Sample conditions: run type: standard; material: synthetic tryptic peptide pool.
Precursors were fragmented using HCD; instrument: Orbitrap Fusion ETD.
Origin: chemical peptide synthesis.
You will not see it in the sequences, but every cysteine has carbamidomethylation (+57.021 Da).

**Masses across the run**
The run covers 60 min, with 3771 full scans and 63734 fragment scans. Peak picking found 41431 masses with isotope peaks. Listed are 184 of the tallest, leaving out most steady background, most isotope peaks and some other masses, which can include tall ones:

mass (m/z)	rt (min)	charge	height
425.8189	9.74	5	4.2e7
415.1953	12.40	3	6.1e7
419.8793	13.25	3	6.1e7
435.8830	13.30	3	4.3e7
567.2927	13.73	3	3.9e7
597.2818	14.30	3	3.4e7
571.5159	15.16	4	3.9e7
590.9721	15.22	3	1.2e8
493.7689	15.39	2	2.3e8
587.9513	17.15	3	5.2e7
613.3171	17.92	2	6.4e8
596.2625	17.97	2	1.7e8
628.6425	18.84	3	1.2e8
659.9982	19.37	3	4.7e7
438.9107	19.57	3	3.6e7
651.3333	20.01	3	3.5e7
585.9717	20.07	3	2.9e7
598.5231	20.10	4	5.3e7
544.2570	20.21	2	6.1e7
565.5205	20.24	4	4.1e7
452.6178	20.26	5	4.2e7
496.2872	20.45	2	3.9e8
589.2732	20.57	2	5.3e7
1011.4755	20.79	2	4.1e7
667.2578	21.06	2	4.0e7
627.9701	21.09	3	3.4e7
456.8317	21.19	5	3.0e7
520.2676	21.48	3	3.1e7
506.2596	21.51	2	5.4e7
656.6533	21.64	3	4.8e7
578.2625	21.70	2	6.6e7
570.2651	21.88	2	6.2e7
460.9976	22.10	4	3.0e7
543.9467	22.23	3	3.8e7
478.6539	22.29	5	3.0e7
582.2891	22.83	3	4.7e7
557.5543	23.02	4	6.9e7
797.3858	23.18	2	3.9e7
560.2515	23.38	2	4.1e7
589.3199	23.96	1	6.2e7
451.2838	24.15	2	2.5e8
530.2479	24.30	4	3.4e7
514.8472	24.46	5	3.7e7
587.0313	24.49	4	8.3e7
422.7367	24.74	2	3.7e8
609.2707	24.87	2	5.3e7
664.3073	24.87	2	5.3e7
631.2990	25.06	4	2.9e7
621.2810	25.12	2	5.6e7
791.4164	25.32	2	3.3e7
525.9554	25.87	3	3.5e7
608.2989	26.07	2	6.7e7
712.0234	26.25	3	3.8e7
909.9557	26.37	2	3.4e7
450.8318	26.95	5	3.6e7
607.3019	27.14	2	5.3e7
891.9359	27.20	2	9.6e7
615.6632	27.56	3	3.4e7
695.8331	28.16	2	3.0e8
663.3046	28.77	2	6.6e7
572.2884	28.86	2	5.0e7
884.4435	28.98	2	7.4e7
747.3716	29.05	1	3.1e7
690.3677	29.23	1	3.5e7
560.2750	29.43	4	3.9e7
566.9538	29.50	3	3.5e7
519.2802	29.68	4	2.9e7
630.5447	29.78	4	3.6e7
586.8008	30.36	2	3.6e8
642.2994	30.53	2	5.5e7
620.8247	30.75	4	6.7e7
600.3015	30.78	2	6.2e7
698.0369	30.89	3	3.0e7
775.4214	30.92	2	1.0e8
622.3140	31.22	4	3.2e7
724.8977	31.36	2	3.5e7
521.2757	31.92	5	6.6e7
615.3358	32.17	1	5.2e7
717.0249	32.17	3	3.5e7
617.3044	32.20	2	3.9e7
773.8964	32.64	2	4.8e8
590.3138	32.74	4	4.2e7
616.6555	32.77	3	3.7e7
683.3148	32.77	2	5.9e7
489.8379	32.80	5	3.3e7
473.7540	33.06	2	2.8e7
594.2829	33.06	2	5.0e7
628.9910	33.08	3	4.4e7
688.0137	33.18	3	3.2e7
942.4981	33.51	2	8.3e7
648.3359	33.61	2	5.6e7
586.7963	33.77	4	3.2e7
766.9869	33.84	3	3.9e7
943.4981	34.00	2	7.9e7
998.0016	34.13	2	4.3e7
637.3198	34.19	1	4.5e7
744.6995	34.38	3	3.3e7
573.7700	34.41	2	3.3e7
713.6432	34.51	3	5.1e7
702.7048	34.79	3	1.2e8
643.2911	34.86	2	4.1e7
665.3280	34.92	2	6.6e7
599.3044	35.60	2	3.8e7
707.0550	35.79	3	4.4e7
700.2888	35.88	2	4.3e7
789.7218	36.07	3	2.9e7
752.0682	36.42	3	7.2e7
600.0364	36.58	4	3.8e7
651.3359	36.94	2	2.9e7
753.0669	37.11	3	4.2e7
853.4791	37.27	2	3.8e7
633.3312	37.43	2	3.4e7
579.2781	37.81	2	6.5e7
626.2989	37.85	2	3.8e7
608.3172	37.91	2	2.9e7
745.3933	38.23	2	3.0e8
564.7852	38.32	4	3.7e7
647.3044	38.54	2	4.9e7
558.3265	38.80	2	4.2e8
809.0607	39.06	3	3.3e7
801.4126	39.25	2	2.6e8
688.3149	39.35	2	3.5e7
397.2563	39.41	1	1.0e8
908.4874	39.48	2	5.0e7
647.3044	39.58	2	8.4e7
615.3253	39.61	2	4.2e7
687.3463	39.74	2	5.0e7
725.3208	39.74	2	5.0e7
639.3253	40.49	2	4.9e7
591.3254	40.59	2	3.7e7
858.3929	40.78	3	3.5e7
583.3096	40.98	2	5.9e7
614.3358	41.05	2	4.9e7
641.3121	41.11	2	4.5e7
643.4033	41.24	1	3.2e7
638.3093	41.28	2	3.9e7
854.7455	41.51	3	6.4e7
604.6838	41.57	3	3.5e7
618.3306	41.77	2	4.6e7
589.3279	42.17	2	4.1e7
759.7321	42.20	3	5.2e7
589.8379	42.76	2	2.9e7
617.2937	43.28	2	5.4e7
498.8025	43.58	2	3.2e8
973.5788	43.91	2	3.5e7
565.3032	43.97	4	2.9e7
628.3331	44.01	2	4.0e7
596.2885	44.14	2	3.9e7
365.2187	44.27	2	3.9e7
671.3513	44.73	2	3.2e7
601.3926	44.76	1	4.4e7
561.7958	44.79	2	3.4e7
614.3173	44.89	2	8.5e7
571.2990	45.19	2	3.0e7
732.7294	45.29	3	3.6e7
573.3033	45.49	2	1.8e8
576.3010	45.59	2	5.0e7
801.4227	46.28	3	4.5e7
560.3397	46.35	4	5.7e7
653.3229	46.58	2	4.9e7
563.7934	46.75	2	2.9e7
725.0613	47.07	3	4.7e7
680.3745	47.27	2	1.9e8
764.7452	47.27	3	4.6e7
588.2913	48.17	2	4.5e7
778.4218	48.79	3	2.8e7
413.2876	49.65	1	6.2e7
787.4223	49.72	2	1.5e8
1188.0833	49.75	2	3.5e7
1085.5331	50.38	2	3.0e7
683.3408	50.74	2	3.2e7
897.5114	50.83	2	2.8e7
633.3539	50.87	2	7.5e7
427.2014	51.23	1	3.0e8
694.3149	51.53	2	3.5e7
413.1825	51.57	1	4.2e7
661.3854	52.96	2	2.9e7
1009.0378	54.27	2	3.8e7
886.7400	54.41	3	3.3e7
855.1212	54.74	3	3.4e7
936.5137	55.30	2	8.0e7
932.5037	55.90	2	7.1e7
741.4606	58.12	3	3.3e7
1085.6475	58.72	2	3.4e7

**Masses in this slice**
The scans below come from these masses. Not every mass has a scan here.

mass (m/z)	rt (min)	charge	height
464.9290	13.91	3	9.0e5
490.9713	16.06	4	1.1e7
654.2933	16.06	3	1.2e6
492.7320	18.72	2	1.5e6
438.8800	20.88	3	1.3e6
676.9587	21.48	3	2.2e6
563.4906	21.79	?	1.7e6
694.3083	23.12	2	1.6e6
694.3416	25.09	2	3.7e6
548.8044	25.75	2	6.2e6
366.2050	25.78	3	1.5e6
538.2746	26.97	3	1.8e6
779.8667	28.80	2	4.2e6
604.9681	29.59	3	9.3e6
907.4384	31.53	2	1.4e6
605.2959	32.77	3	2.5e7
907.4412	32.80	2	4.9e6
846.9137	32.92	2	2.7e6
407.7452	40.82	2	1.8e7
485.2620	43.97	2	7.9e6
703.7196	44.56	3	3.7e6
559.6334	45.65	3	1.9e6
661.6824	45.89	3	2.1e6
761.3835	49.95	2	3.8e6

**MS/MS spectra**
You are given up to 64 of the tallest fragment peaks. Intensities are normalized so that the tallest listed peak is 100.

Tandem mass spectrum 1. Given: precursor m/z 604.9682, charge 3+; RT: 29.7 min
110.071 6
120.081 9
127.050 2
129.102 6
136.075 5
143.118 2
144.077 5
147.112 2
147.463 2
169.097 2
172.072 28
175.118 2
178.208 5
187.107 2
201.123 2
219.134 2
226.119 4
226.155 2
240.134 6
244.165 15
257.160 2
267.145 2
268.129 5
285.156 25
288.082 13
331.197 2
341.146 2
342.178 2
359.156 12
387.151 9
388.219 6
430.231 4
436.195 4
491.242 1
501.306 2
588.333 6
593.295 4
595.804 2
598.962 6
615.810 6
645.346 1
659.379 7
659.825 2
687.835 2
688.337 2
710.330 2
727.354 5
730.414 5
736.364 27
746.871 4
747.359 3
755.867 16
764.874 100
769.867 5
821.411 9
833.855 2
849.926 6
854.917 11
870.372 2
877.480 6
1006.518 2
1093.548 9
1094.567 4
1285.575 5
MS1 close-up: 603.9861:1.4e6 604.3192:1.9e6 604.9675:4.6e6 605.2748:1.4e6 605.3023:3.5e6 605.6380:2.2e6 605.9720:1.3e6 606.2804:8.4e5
Call: NGIGPGSHSEFAASIGSPK
Assignment confidence: 99%
Interpreted peaks: immonium H (110.071), immonium F (120.081), y1-H2O (129.102), a2 (144.077), y1 (147.112), b2 (172.072), int. SI (201.123), y2-H2O (226.155), y2 (244.165), a3 (257.160), b3-H2O (267.145), b3-NH3 (268.129), b3 (285.156), y3 (331.197), b4 (342.178), y4 (388.219), y9-H2O++ (430.231), y5 (501.306), y6 (588.333), parent-H2O+++ (598.962), y12++ (615.810), y7 (659.379), y14++ (687.835), y14++ isotope (688.337), y15-H2O++ (727.354), y8 (730.414), y15++ (736.364), y16-H2O++ (755.867), y16++ (764.874), y17++ (821.411), y18++ (849.926), y9 (877.480), y10 (1006.518), y11 (1093.548), y11 isotope (1094.567)

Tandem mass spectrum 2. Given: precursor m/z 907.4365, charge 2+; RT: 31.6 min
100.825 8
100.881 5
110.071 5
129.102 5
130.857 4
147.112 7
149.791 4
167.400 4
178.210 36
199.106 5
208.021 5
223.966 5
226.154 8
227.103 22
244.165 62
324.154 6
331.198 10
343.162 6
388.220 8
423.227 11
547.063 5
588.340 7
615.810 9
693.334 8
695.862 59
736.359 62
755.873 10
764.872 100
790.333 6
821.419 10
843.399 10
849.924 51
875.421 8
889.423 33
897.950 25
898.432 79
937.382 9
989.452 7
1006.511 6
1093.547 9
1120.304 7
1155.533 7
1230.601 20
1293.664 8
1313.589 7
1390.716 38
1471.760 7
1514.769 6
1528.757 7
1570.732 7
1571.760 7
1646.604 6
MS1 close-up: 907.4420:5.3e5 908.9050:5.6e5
Relative to scan 1, the neutral mass is about 0.98 Da heavier. Shared peaks include scan 1's y6, y10, y11, y12++, y15++, y16++, y17++ and y18++. Moved by the same mass: scan 1's b4 to 343.162.
Call: N(deam)GIGPGSHSEFAASIGSPK
Assignment confidence: 99%
Interpreted peaks: immonium H (110.071), y1-H2O (129.102), y1 (147.112), y2-H2O (226.154), y2 (244.165), y3 (331.198), b4 (343.162), y4 (388.220), y6 (588.340), y12++ (615.810), y15++ (736.359), y16-H2O++ (755.873), y16++ (764.872), b9-H2O (790.333), y17++ (821.419), y18++ (849.924), parent-H2O++ (898.432), b10 (937.382), y10 (1006.511), y11 (1093.547), b12 (1155.533), y12 (1230.601), b14 (1313.589), y15 (1471.760), y16 (1528.757), b17 (1570.732), b17 isotope (1571.760)

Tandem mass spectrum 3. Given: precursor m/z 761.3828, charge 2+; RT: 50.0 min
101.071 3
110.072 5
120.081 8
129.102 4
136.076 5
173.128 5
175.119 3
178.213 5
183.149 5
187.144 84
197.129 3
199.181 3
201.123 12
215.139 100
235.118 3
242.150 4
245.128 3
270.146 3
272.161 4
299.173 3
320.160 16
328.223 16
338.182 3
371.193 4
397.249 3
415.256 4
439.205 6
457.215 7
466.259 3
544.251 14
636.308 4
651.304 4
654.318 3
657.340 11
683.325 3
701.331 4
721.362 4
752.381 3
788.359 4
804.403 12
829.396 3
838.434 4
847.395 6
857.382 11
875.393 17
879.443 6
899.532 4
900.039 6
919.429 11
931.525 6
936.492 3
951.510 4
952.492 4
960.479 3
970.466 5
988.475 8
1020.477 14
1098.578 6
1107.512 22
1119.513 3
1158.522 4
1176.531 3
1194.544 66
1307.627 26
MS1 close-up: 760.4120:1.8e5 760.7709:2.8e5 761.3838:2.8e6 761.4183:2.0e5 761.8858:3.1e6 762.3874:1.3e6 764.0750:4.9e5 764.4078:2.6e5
Call: TLISSTDFLSHPFG
Assignment confidence: 99%
Interpreted peaks: immonium H (110.072), immonium F (120.081), int. IS-CO (173.128), a2 (187.144), b2-H2O (197.129), int. IS (201.123), b2 (215.139), int. HP (235.118), int. PF (245.128), y3 (320.160), b3 (328.223), int. LSH (338.182), b4-H2O (397.249), b4 (415.256), y4-H2O (439.205), y4 (457.215), y5 (544.251), y12++ (654.318), y6 (657.340), parent-H2O++ (752.381), y7 (804.403), y8 (919.429), y9 (1020.477), y10 (1107.512), y11-H2O (1176.531), y11 (1194.544), y12 (1307.627)

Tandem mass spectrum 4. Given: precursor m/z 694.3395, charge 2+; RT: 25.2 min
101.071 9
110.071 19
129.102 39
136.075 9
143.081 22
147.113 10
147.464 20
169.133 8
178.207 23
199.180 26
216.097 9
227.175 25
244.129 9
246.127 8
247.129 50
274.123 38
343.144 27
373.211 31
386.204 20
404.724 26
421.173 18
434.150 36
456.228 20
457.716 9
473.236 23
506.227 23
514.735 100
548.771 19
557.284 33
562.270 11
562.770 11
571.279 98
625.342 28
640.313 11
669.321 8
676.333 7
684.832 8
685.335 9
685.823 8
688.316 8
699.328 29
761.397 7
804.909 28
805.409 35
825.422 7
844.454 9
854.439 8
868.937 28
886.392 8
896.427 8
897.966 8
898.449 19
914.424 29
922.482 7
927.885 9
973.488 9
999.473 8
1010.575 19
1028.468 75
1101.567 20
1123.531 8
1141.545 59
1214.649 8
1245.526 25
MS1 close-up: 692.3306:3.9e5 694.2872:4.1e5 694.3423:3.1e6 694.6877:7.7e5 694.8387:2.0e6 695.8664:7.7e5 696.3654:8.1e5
Call: AADKSPESQNLID
Assignment confidence: 99%
Interpreted peaks: immonium Q (101.071), b2 (143.081), int. LI-CO (199.180), int. SQ (216.097), int. LI (227.175), int. DK (244.129), y2 (247.129), b4 (386.204), b9++ (457.716), b5 (473.236), b10-NH3++ (506.227), b10++ (514.735), b11-H2O++ (562.270), b11-NH3++ (562.770), b11++ (571.279), int. PESQNL (669.321), parent-H2O++ (685.335), parent-NH3++ (685.823), b7 (699.328), b9 (914.424), b10 (1028.468), b11-H2O (1123.531), b11 (1141.545)

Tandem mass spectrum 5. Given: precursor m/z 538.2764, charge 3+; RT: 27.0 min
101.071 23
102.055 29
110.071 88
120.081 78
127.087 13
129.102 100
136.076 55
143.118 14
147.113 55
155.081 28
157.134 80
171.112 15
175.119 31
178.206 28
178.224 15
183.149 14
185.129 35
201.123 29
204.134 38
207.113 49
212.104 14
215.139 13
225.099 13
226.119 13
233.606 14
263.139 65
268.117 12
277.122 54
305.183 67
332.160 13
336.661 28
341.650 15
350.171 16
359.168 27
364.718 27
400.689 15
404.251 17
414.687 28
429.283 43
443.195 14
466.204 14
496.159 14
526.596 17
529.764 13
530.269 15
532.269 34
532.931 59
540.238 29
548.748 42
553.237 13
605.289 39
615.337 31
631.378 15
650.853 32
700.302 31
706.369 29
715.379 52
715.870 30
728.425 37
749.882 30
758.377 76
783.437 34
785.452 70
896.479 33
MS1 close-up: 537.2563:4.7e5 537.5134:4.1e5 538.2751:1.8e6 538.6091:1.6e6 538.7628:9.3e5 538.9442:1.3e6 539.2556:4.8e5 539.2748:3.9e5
Call: PGSSHSFQGPNLVTGK
Assignment confidence: 99%
Interpreted peaks: immonium Q (101.071), immonium H (110.071), immonium F (120.081), a2 (127.087), y1-H2O (129.102), y1 (147.113), b2 (155.081), int. VT (201.123), y2 (204.134), int. PN (212.104), int. SH (225.099), b5++ (233.606), b6-H2O++ (268.117), b6++ (277.122), y3 (305.183), b7-H2O++ (341.650), y7++ (364.718), y4 (404.251), b8++ (414.687), b9++ (443.195), b5 (466.204), parent-H2O+++ (532.269), b11-NH3++ (540.238), b11++ (548.748), b6 (553.237), b12++ (605.289), y6 (631.378), b7 (700.302), y7 (728.425), y15++ (758.377), y8 (785.452), y9-NH3 (896.479)

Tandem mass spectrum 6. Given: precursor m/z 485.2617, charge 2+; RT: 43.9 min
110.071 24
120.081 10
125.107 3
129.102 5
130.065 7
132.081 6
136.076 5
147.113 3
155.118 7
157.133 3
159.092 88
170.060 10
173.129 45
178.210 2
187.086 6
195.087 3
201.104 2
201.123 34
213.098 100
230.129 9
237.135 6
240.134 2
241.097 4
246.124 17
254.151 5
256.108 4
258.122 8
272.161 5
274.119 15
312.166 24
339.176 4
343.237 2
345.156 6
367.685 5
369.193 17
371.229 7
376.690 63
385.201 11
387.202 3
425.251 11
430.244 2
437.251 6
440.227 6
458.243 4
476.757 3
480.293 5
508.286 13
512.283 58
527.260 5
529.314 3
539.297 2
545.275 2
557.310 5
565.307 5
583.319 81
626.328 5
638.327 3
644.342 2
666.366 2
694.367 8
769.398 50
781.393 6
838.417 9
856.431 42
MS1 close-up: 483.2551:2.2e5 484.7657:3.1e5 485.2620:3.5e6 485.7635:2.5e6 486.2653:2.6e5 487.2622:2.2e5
Call: LSWASLVHG
Assignment confidence: 99%
Interpreted peaks: immonium H (110.071), immonium W (159.092), a2 (173.129), y2-H2O (195.087), b2 (201.123), y2 (213.098), int. WA-CO (230.129), int. VH (237.135), int. SW-CO (246.124), int. ASL-H2O (254.151), int. SW-H2O (256.108), int. WA (258.122), int. ASL (272.161), int. SW (274.119), y3 (312.166), int. SWA (345.156), b3-H2O (369.193), int. ASLV (371.229), y7++ (385.201), b3 (387.202), y4 (425.251), a4 (430.244), int. SLVH (437.251), b4-H2O (440.227), b4 (458.243), y5 (512.283), b5-H2O (527.260), b5 (545.275), y6-H2O (565.307), y6 (583.319), y7 (769.398), y8-H2O (838.417), y8 (856.431)

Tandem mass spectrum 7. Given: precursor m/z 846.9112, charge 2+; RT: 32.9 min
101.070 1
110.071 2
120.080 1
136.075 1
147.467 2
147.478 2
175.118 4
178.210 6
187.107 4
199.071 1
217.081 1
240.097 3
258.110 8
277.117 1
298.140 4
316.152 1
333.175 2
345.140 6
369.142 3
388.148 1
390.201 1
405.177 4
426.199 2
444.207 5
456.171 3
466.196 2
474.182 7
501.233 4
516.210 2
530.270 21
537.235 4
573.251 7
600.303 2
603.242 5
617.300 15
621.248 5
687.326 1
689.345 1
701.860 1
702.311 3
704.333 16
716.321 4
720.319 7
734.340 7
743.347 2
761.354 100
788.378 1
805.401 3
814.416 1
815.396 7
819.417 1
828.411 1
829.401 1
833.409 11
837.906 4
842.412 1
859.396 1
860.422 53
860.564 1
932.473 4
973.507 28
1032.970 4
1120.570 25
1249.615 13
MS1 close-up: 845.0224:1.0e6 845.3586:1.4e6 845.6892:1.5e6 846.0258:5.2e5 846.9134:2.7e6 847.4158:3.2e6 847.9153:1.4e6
Call: WEQEFLVGSSPGGSGR
Assignment confidence: 90%
Interpreted peaks: immonium Q (101.070), immonium F (120.080), y1 (175.118), int. EQ-H2O (240.097), int. EQ (258.110), int. EF (277.117), int. EFL (390.201), int. QEF (405.177), y6 (530.270), y7 (617.300), y14++ (689.345), y8 (704.333), y9-H2O (743.347), y9 (761.354), parent-H2O++ (837.906), y10-H2O (842.412), y10 (860.422), y11 (973.507), y12 (1120.570), y13 (1249.615)

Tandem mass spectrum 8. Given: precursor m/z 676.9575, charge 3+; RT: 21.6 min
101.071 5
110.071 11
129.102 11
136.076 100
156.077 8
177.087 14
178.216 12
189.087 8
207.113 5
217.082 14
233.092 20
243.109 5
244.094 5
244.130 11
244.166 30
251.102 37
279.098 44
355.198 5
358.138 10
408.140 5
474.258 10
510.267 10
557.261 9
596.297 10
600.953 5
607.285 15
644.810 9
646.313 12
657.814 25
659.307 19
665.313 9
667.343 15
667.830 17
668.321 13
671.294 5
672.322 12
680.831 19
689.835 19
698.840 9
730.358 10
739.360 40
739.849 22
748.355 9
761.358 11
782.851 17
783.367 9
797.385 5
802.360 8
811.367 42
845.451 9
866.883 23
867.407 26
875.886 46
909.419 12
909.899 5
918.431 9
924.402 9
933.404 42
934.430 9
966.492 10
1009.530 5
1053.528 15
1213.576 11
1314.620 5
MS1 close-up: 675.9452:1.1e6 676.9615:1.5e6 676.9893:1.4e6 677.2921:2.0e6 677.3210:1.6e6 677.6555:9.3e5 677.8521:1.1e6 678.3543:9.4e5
Call: YDEGSYTCSVQTQHEPK
Assignment confidence: 99%
Interpreted peaks: immonium Q (101.071), immonium H (110.071), y1-H2O (129.102), immonium Y (136.076), y2 (244.166), a2 (251.102), b2 (279.098), y3-H2O (355.198), b3 (408.140), y4 (510.267), y10++ (607.285), y11++ (657.814), parent-NH3+++ (671.294), y6 (739.360), y13++ (782.851), y14-H2O++ (802.360), y14++ (811.367), y15-H2O++ (866.883), y15++ (875.886), y16-H2O++ (924.402), y16++ (933.404), y8 (966.492), y9 (1053.528), y10 (1213.576), y11 (1314.620)

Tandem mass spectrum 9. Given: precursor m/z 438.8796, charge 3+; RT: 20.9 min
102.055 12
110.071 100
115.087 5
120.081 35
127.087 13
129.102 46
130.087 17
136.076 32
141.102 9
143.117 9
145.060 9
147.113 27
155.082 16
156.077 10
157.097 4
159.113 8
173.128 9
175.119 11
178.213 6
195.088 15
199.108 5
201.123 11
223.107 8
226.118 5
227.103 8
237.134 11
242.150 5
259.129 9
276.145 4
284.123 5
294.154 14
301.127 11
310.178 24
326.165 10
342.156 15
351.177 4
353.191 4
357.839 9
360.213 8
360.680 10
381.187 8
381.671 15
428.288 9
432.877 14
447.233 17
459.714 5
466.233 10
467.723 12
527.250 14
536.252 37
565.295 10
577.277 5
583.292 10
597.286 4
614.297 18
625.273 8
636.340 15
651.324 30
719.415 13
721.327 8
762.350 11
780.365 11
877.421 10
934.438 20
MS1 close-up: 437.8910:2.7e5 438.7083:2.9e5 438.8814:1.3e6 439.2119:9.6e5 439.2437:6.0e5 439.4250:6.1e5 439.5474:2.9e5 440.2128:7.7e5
Call: SGVHGPEGFHYK
Assignment confidence: 99%
Interpreted peaks: immonium E (102.055), immonium H (110.071), immonium F (120.081), int. GP-CO (127.087), y1-H2O (129.102), y1-NH3 (130.087), immonium Y (136.076), b2 (145.060), y1 (147.113), int. GP (155.082), int. GV (157.097), int. HG (195.088), int. PE-CO (199.108), b3-H2O (226.118), int. PE (227.103), int. VH (237.134), b6-H2O++ (259.129), int. GPE (284.123), int. GVH (294.154), int. HY (301.127), y2 (310.178), y5++ (326.165), int. GFH (342.156), int. GVHG (351.177), a4 (353.191), y9+++ (357.839), b4 (381.187), parent-H2O+++ (432.877), y3 (447.233), y8++ (467.723), y9-H2O++ (527.250), y9++ (536.252), y4-NH3 (577.277), y11++ (614.297), y5 (651.324), b8 (721.327), y6-H2O (762.350), y6 (780.365), y7 (877.421), y8 (934.438)

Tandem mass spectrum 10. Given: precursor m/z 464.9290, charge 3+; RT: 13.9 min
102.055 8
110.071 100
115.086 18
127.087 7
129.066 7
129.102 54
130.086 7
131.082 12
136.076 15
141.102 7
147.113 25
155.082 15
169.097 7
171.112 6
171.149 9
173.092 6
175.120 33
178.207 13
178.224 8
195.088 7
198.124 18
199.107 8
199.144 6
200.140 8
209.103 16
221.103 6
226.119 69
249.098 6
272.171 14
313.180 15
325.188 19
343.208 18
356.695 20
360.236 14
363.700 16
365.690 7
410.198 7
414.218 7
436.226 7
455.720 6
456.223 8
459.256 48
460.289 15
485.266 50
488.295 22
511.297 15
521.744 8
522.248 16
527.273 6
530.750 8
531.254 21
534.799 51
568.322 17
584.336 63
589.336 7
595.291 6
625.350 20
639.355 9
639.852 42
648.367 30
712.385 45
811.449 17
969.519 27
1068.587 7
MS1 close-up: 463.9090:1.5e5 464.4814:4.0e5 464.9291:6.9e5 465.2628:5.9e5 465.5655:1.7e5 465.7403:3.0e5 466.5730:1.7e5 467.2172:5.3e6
Call: PQVVSAVSHQGKR
Assignment confidence: 99%
Interpreted peaks: immonium H (110.071), int. AV (171.112), int. VV-CO (171.149), y1 (175.120), a2 (198.124), int. VV (199.144), b2 (226.119), y5++ (313.180), b3 (325.188), y3-NH3 (343.208), y6++ (356.695), y3 (360.236), parent-NH3+++ (459.256), y9++ (485.266), y4 (488.295), b5 (511.297), y10++ (534.799), y11++ (584.336), y5 (625.350), y12-H2O++ (639.355), y12-NH3++ (639.852), y12++ (648.367), y6 (712.385), y7 (811.449), y9 (969.519), y10 (1068.587)

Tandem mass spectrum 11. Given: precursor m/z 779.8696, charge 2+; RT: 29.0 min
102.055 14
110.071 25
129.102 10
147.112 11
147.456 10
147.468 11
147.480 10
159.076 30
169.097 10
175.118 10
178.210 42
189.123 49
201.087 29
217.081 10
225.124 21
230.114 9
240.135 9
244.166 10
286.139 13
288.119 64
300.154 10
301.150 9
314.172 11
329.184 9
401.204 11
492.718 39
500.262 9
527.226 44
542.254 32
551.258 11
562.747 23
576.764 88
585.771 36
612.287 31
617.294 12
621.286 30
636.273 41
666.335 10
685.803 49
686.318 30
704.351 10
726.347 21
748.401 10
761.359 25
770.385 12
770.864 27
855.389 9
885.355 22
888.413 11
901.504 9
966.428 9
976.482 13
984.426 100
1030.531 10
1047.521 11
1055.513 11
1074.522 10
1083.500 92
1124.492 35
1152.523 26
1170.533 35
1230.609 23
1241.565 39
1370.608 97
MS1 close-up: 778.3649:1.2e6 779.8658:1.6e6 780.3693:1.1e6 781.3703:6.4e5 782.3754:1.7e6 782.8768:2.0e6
Call: VPREEDEEVSAELG
Assignment confidence: 99%
Interpreted peaks: immonium E (102.055), int. SA (159.076), y2 (189.123), int. AE (201.087), int. SAE (288.119), y3-H2O (300.154), int. AEL (314.172), int. SAEL (401.204), b8++ (492.718), b9++ (542.254), b10-H2O++ (576.764), b10++ (585.771), b11-H2O++ (612.287), b11++ (621.286), b12++ (685.803), y7 (704.351), b6 (726.347), parent-H2O++ (770.864), b7 (855.389), b8-H2O (966.428), b8 (984.426), a9 (1055.513), b9 (1083.500), b10-H2O (1152.523), b10 (1170.533), b11 (1241.565), b12 (1370.608)

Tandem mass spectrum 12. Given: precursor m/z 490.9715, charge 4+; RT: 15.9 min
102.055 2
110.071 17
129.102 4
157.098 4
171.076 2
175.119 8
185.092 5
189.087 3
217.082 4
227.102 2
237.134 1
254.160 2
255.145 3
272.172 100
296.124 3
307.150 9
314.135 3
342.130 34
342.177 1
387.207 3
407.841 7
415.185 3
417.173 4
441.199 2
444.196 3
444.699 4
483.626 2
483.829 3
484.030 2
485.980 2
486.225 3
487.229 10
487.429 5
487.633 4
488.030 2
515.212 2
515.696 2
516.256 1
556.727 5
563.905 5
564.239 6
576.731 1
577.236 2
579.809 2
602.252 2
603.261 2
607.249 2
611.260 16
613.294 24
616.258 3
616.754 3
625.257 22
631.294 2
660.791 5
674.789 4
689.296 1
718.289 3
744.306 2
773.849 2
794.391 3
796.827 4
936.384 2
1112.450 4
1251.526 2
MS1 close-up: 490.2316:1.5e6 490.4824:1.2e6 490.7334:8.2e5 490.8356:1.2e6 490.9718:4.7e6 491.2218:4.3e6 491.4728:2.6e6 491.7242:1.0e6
Call: PSETSTDEHQHVPEDPR
Assignment confidence: 99%
Interpreted peaks: immonium E (102.055), immonium H (110.071), a2 (157.098), int. TS-H2O (171.076), y1 (175.119), b2 (185.092), int. TS (189.087), int. SE (217.082), int. PE (227.102), int. HV (237.134), y2-H2O (254.160), y2-NH3 (255.145), y2 (272.172), b3-H2O (296.124), y5++ (307.150), b3 (314.135), int. PED (342.130), b4 (415.185), b11+++ (417.173), int. VPED (441.199), y12+++ (487.229), b10++ (556.727), b15+++ (563.905), b15+++ isotope (564.239), b6 (603.261), y5 (613.294), b11-H2O++ (616.258), b11-H2O++ isotope (616.754), b11++ (625.257), b12++ (674.789), b7 (718.289), y13++ (773.849), b10 (1112.450)

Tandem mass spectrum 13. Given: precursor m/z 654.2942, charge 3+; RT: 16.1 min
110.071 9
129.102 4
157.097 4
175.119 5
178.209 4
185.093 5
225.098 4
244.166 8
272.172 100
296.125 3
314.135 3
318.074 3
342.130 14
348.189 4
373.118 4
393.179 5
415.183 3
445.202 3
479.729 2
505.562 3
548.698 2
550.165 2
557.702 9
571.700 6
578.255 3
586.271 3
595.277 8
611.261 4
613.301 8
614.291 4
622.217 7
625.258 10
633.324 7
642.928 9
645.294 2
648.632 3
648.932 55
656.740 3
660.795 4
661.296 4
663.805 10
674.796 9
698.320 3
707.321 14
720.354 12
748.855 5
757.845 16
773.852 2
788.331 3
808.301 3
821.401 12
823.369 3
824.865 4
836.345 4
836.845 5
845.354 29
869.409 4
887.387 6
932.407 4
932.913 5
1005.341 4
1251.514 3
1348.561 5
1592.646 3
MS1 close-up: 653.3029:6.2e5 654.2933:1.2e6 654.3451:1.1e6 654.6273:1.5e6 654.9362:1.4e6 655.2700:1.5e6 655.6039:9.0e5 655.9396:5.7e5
The same neutral mass as scan 12, at another charge and at about the same time. The peaks in common include that scan's b3, b4, b11++, b12++, y1, y2, y5 and y13++.
Call: PSETSTDEHQHVPEDPR
Assignment confidence: 99%
Interpreted peaks: immonium H (110.071), a2 (157.097), y1 (175.119), b2 (185.093), y2 (272.172), b3-H2O (296.125), b3 (314.135), int. PED (342.130), b4 (415.183), y5-H2O (595.277), y5 (613.301), b11++ (625.258), b12++ (674.796), y13++ (773.852), b15-H2O++ (836.345), b15-NH3++ (836.845), b15++ (845.354), y16++ (932.407), y16++ isotope (932.913)

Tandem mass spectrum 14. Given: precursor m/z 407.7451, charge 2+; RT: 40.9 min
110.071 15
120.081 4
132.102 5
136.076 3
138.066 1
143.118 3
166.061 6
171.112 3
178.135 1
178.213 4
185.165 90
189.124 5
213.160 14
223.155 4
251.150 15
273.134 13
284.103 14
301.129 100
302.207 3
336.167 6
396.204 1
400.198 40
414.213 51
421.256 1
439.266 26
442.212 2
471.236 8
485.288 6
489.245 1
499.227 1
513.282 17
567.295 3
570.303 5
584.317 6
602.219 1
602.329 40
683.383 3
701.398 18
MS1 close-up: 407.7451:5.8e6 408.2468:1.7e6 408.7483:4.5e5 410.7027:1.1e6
Call: LVYHLGL
Assignment confidence: 90%
Interpreted peaks: immonium H (110.071), y1 (132.102), immonium Y (136.076), y2-H2O (171.112), a2 (185.165), y2 (189.124), b2 (213.160), int. HL-CO (223.155), int. HL (251.150), int. YH-CO (273.134), int. YH (301.129), y3 (302.207), int. VYH (400.198), int. YHL (414.213), y4-H2O (421.256), y4 (439.266), int. YHLG (471.236), a4 (485.288), b4 (513.282), y5 (602.329), b6 (683.383), y6 (701.398)

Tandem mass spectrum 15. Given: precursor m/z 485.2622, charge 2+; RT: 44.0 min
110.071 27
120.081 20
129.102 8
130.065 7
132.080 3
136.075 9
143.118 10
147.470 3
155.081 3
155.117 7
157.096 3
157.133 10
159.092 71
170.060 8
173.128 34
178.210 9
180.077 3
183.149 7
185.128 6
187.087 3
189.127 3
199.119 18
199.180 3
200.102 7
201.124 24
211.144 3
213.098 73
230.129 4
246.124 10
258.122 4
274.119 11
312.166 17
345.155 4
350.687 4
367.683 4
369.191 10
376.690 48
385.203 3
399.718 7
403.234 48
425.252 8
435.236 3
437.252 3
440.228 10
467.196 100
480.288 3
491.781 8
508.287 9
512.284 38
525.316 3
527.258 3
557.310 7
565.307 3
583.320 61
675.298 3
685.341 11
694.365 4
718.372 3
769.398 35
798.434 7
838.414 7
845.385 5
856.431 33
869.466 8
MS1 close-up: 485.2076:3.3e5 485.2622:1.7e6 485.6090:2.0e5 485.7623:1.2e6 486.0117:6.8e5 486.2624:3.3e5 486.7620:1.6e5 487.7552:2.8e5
Same precursor as scan 6 and at about the same time. The peaks in common include scan 6's y2, y3, y4, y5, y6, y7, y7++ and y8.
Call: LSWASLVHG
Assignment confidence: 99%
Interpreted peaks: immonium H (110.071), immonium W (159.092), a2 (173.128), b2 (201.124), y2 (213.098), int. WA-CO (230.129), int. SW-CO (246.124), int. WA (258.122), int. SW (274.119), y3 (312.166), int. SWA (345.155), b3-H2O (369.191), y7++ (385.203), y4 (425.252), int. SLVH (437.252), b4-H2O (440.228), y5 (512.284), b5-H2O (527.258), y6-H2O (565.307), y6 (583.320), y7 (769.398), y8-H2O (838.414), y8 (856.431)

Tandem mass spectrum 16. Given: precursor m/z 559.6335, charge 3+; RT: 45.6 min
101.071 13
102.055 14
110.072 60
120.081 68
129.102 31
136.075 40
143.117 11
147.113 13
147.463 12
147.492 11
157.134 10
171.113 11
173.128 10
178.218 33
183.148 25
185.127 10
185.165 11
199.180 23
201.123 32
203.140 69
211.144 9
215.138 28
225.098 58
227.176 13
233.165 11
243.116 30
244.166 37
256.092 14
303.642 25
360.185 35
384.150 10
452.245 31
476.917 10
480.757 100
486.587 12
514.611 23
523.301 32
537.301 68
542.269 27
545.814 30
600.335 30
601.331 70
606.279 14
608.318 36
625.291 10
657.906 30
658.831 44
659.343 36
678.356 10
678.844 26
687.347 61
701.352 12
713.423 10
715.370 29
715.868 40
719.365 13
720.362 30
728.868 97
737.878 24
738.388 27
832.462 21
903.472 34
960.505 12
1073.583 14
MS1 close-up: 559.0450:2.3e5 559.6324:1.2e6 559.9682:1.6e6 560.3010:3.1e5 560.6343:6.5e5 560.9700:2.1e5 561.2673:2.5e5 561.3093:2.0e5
Call: HSPFHLLAGLQDGTLA
Assignment confidence: 99%
Interpreted peaks: immonium Q (101.071), immonium H (110.072), immonium F (120.081), int. GL-CO (143.117), int. GL (171.113), y2-H2O (185.127), int. LL-CO (199.180), y2 (203.140), int. TL (215.138), b2 (225.098), int. LL (227.176), b5++ (303.642), b6++ (360.185), b8++ (452.245), b9++ (480.757), b10++ (537.301), b11++ (601.331), b5 (606.279), b12++ (658.831), b12++ isotope (659.343), y13++ (678.356), b13-NH3++ (678.844), b13++ (687.347), b6-H2O (701.352), b6 (719.365), b14-H2O++ (728.868), b14++ (737.878), b14++ isotope (738.388), b7 (832.462), b8 (903.472), b9 (960.505), b10 (1073.583)

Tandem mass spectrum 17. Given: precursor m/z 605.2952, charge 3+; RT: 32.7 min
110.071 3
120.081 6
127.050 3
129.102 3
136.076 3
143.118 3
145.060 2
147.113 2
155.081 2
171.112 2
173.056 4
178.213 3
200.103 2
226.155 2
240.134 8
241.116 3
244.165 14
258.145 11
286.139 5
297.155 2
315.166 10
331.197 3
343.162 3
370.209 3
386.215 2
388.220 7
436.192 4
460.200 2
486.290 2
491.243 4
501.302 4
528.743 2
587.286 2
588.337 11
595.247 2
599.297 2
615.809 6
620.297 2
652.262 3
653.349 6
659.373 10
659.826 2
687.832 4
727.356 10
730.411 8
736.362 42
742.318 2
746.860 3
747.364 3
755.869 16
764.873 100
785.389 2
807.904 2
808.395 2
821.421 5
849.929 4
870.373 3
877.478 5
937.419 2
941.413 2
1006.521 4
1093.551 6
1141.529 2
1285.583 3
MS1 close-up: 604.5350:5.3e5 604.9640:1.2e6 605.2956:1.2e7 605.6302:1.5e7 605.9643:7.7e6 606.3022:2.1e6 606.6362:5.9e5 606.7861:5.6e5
The same neutral mass as scan 2, in a different charge state. The peaks in common include that scan's y6, y10, y11, y12++, y15++, y16++, y17++ and y18++.
Call: N(deam)GIGPGSHSEFAASIGSPK
Assignment confidence: 98%
Interpreted peaks: immonium H (110.071), immonium F (120.081), y1-H2O (129.102), int. GI-CO (143.118), a2 (145.060), y1 (147.113), int. GP (155.081), int. GI (171.112), b2 (173.056), y2-H2O (226.155), y2 (244.165), a3 (258.145), b3 (286.139), a4 (315.166), y3 (331.197), b4 (343.162), y4-H2O (370.209), y4 (388.220), b10-H2O++ (460.200), y5 (501.302), y6 (588.337), int. PGSHSE (595.247), parent-H2O+++ (599.297), y12++ (615.809), y7 (659.373), y14++ (687.832), y15-H2O++ (727.356), y8 (730.411), y15++ (736.362), y16-H2O++ (755.869), y16++ (764.873), y17++ (821.421), y18++ (849.929), y9 (877.478), y10 (1006.521), y11 (1093.551)

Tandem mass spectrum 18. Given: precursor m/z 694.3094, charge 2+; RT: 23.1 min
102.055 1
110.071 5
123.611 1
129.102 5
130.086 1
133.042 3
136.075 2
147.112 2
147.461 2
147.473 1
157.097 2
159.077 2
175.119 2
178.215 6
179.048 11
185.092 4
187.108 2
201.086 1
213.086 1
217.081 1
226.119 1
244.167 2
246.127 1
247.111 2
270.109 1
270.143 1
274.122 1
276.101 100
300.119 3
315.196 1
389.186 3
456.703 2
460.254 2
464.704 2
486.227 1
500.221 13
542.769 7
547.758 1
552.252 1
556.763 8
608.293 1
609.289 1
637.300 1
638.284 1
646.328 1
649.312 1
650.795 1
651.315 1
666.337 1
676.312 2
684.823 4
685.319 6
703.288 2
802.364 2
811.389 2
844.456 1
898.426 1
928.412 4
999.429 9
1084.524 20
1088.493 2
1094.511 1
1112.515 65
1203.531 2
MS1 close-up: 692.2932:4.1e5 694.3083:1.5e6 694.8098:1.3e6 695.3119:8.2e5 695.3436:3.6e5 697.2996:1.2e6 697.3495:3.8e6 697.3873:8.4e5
Call: SPDSCRPQALPC
Assignment confidence: 99%
Interpreted peaks: immonium C(cam) (133.042), a2 (157.097), y1 (179.048), b2 (185.092), int. PD (213.086), int. PQ (226.119), y2 (276.101), b3 (300.119), y3 (389.186), b8++ (464.704), b9++ (500.221), b10-H2O++ (547.758), b10++ (556.763), y11++ (650.795), b6 (703.288), b8 (928.412), b9 (999.429), a10 (1084.524), y9 (1088.493), b10-H2O (1094.511), b10 (1112.515), y10 (1203.531)

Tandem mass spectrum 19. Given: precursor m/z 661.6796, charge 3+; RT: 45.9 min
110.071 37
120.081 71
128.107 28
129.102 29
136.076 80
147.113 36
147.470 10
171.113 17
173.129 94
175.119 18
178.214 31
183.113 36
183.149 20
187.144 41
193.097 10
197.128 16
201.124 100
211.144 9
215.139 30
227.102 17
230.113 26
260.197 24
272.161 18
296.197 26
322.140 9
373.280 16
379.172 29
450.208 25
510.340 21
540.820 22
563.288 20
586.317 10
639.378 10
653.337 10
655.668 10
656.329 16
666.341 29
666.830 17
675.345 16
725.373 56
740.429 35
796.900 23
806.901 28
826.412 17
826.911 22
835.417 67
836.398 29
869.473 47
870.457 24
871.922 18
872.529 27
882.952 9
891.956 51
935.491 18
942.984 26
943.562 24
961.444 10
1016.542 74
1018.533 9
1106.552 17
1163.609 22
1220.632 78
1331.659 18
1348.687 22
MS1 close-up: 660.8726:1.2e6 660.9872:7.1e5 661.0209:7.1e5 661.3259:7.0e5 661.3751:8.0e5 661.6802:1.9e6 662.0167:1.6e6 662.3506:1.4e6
Call: VTLGYTQGFFETEHLLK
Assignment confidence: 99%
Interpreted peaks: immonium H (110.071), immonium F (120.081), y1-H2O (129.102), immonium Y (136.076), y1 (147.113), int. LG (171.113), a2 (173.129), b2-H2O (183.113), y3++ (187.144), int. TL-H2O (197.128), b2 (201.124), int. TL (215.139), int. TQ (230.113), y2 (260.197), int. TLG (272.161), b3-H2O (296.197), int. GYT (322.140), y3 (373.280), y4 (510.340), y5 (639.378), y11-NH3++ (666.341), y12++ (725.373), y6 (740.429), y13++ (806.901), y14-H2O++ (826.412), y14-H2O++ isotope (826.911), y14++ (835.417), y7 (869.473), y15-H2O++ (882.952), y15++ (891.956), y8 (1016.542), y9 (1163.609), y10 (1220.632), y11-NH3 (1331.659), y11 (1348.687)

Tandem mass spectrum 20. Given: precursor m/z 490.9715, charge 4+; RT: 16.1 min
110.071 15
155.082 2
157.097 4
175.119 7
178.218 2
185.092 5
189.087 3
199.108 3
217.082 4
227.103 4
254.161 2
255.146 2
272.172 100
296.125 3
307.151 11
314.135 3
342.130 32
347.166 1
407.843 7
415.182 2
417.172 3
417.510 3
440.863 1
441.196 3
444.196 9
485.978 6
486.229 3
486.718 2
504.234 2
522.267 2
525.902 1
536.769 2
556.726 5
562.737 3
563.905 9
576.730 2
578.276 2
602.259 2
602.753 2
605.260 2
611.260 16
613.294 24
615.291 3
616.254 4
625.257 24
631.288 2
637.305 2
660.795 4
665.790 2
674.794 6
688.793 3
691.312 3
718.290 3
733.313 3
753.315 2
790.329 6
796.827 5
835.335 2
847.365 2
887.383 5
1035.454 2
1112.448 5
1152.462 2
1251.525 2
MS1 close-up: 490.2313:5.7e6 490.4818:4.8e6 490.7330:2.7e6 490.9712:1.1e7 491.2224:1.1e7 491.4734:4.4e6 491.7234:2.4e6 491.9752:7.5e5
The same precursor as scan 12 and at about the same time. The peaks in common include that scan's b11++, b11+++, b12++, b15+++, y1, y2, y5 and y5++.
Call: PSETSTDEHQHVPEDPR
Assignment confidence: 99%
Interpreted peaks: immonium H (110.071), a2 (157.097), y1 (175.119), b2 (185.092), int. TS (189.087), int. PE-CO (199.108), int. SE (217.082), int. PE (227.103), y2-H2O (254.161), y2-NH3 (255.146), y2 (272.172), b3-H2O (296.125), y5++ (307.151), b3 (314.135), int. PED (342.130), b4 (415.182), b11+++ (417.172), b11+++ isotope (417.510), int. VPED (441.196), parent-NH3++++ (486.718), b10++ (556.726), b15+++ (563.905), y5 (613.294), b11-H2O++ (616.254), b11++ (625.257), b12-H2O++ (665.790), b12++ (674.794), b7 (718.290), b10 (1112.448)

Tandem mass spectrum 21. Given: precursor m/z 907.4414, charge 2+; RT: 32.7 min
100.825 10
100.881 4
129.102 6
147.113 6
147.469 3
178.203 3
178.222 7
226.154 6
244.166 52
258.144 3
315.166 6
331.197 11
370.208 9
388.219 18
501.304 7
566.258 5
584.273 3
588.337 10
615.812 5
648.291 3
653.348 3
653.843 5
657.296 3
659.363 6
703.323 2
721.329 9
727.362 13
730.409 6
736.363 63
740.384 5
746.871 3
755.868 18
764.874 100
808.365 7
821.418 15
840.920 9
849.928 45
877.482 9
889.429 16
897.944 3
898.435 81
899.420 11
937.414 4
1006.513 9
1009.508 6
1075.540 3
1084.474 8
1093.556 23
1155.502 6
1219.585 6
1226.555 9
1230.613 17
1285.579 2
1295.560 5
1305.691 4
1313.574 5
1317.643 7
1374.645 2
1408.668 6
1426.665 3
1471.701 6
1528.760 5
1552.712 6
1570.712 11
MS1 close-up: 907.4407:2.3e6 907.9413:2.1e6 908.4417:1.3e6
The same neutral mass as scan 17, in a different charge state and at about the same time. Recurring here: scan 17's y9, y10, y11, y12++, y15++, y16++, y17++ and y18++.
Call: N(deam)GIGPGSHSEFAASIGSPK
Assignment confidence: 99%
Interpreted peaks: y1-H2O (129.102), y1 (147.113), y2-H2O (226.154), y2 (244.166), a3 (258.144), y3 (331.197), y4-H2O (370.208), y4 (388.219), y5 (501.304), b7-H2O (566.258), b7 (584.273), y6 (588.337), y12++ (615.812), b14-H2O++ (648.291), b14++ (657.296), y7 (659.363), b8-H2O (703.323), b8 (721.329), y15-H2O++ (727.362), y8 (730.409), y15++ (736.363), y16-H2O++ (755.868), y16++ (764.874), b9 (808.365), y17++ (821.418), y18-H2O++ (840.920), y18++ (849.928), y9 (877.482), parent-H2O++ (898.435), b10 (937.414), y10 (1006.513), y11-H2O (1075.540), b11 (1084.474), y11 (1093.556), b12 (1155.502), b13 (1226.555), y12 (1230.613), a14 (1285.579), b14-H2O (1295.560), b14 (1313.574), y13 (1317.643), y14 (1374.645), b15-H2O (1408.668), b15 (1426.665), y15 (1471.701), y16 (1528.760), b17-H2O (1552.712), b17 (1570.712)

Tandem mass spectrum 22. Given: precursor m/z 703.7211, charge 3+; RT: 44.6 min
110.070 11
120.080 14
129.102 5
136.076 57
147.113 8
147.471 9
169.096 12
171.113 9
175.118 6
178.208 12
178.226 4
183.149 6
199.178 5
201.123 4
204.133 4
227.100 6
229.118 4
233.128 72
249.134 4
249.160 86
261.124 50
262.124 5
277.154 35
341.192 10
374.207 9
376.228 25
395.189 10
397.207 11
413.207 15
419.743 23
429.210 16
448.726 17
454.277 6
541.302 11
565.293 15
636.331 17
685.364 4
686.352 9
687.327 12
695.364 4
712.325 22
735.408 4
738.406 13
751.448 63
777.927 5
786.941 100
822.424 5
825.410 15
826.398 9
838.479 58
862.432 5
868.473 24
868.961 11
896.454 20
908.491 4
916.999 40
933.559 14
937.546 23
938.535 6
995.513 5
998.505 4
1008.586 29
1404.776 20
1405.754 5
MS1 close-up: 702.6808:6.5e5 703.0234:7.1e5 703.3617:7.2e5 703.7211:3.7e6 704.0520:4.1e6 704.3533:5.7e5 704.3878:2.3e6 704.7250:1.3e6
Call: YLPYPAPEGIAVSPLSLHGK
Assignment confidence: 99%
Interpreted peaks: immonium H (110.070), y1-H2O (129.102), immonium Y (136.076), y1 (147.113), int. PA (169.096), int. GI (171.113), int. LS (201.123), y2 (204.133), int. PE (227.100), int. PY-CO (233.128), a2 (249.160), int. PY (261.124), int. PY isotope (262.124), b2 (277.154), y3 (341.192), b3 (374.207), y7++ (376.228), int. PAPE (395.189), int. PEGI (397.207), y8++ (419.743), int. PYPA (429.210), y4 (454.277), y5 (541.302), int. PAPEGI (565.293), y15++ (738.406), y7 (751.448), y16-H2O++ (777.927), y16++ (786.941), y8 (838.479), y17++ (868.473), y17++ isotope (868.961), y18-NH3++ (908.491), y18++ (916.999), y9 (937.546), y9 isotope (938.535), y10 (1008.586), y14 (1404.776)

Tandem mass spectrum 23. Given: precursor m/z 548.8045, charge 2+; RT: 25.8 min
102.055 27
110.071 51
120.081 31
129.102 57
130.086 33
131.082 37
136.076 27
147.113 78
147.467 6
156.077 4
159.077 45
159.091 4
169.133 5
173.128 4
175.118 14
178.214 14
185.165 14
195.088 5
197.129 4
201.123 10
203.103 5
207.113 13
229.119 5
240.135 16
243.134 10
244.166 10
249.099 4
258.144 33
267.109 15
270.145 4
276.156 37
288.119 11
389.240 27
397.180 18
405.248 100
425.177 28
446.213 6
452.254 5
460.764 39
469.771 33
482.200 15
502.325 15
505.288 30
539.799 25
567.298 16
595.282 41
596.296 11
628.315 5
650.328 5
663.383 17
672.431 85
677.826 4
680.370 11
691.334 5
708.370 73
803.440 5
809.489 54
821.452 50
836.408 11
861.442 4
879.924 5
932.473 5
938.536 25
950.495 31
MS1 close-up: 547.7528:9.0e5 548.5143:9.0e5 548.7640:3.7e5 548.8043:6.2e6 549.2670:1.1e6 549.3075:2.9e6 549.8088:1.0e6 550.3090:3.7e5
Call: SAEHGLLLEK
Assignment confidence: 99%
Interpreted peaks: immonium E (102.055), immonium H (110.071), y1-H2O (129.102), y1-NH3 (130.086), a2 (131.082), y1 (147.113), b2 (159.077), int. HG (195.088), int. LE (243.134), int. EH-H2O (249.099), y2-H2O (258.144), int. EH (267.109), y2 (276.156), b3 (288.119), y3 (389.240), a4 (397.180), y7++ (405.248), b4 (425.177), y8-H2O++ (460.764), y8++ (469.771), b5 (482.200), y4 (502.325), y9++ (505.288), parent-H2O++ (539.799), a6 (567.298), b6 (595.282), y6 (672.431), a7 (680.370), b7 (708.370), b8-H2O (803.440), y7 (809.489), b8 (821.452), y8 (938.536), b9 (950.495)

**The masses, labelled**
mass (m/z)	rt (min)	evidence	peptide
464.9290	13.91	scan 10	PQVVSAVSHQGKR
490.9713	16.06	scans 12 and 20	PSETSTDEHQHVPEDPR
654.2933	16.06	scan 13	PSETSTDEHQHVPEDPR
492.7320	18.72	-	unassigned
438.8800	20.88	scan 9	SGVHGPEGFHYK
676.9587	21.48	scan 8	YDEGSYTCSVQTQHEPK
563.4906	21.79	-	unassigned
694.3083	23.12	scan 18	SPDSCRPQALPC
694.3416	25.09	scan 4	AADKSPESQNLID
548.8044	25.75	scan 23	SAEHGLLLEK
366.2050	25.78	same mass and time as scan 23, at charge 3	SAEHGLLLEK
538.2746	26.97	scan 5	PGSSHSFQGPNLVTGK
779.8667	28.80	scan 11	VPREEDEEVSAELG
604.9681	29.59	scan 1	NGIGPGSHSEFAASIGSPK
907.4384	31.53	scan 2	N(deam)GIGPGSHSEFAASIGSPK
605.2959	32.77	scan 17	N(deam)GIGPGSHSEFAASIGSPK
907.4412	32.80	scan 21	N(deam)GIGPGSHSEFAASIGSPK
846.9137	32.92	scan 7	WEQEFLVGSSPGGSGR
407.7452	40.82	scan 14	LVYHLGL
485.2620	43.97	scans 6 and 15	LSWASLVHG
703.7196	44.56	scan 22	YLPYPAPEGIAVSPLSLHGK
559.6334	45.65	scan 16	HSPFHLLAGLQDGTLA
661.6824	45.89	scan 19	VTLGYTQGFFETEHLLK
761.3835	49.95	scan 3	TLISSTDFLSHPFG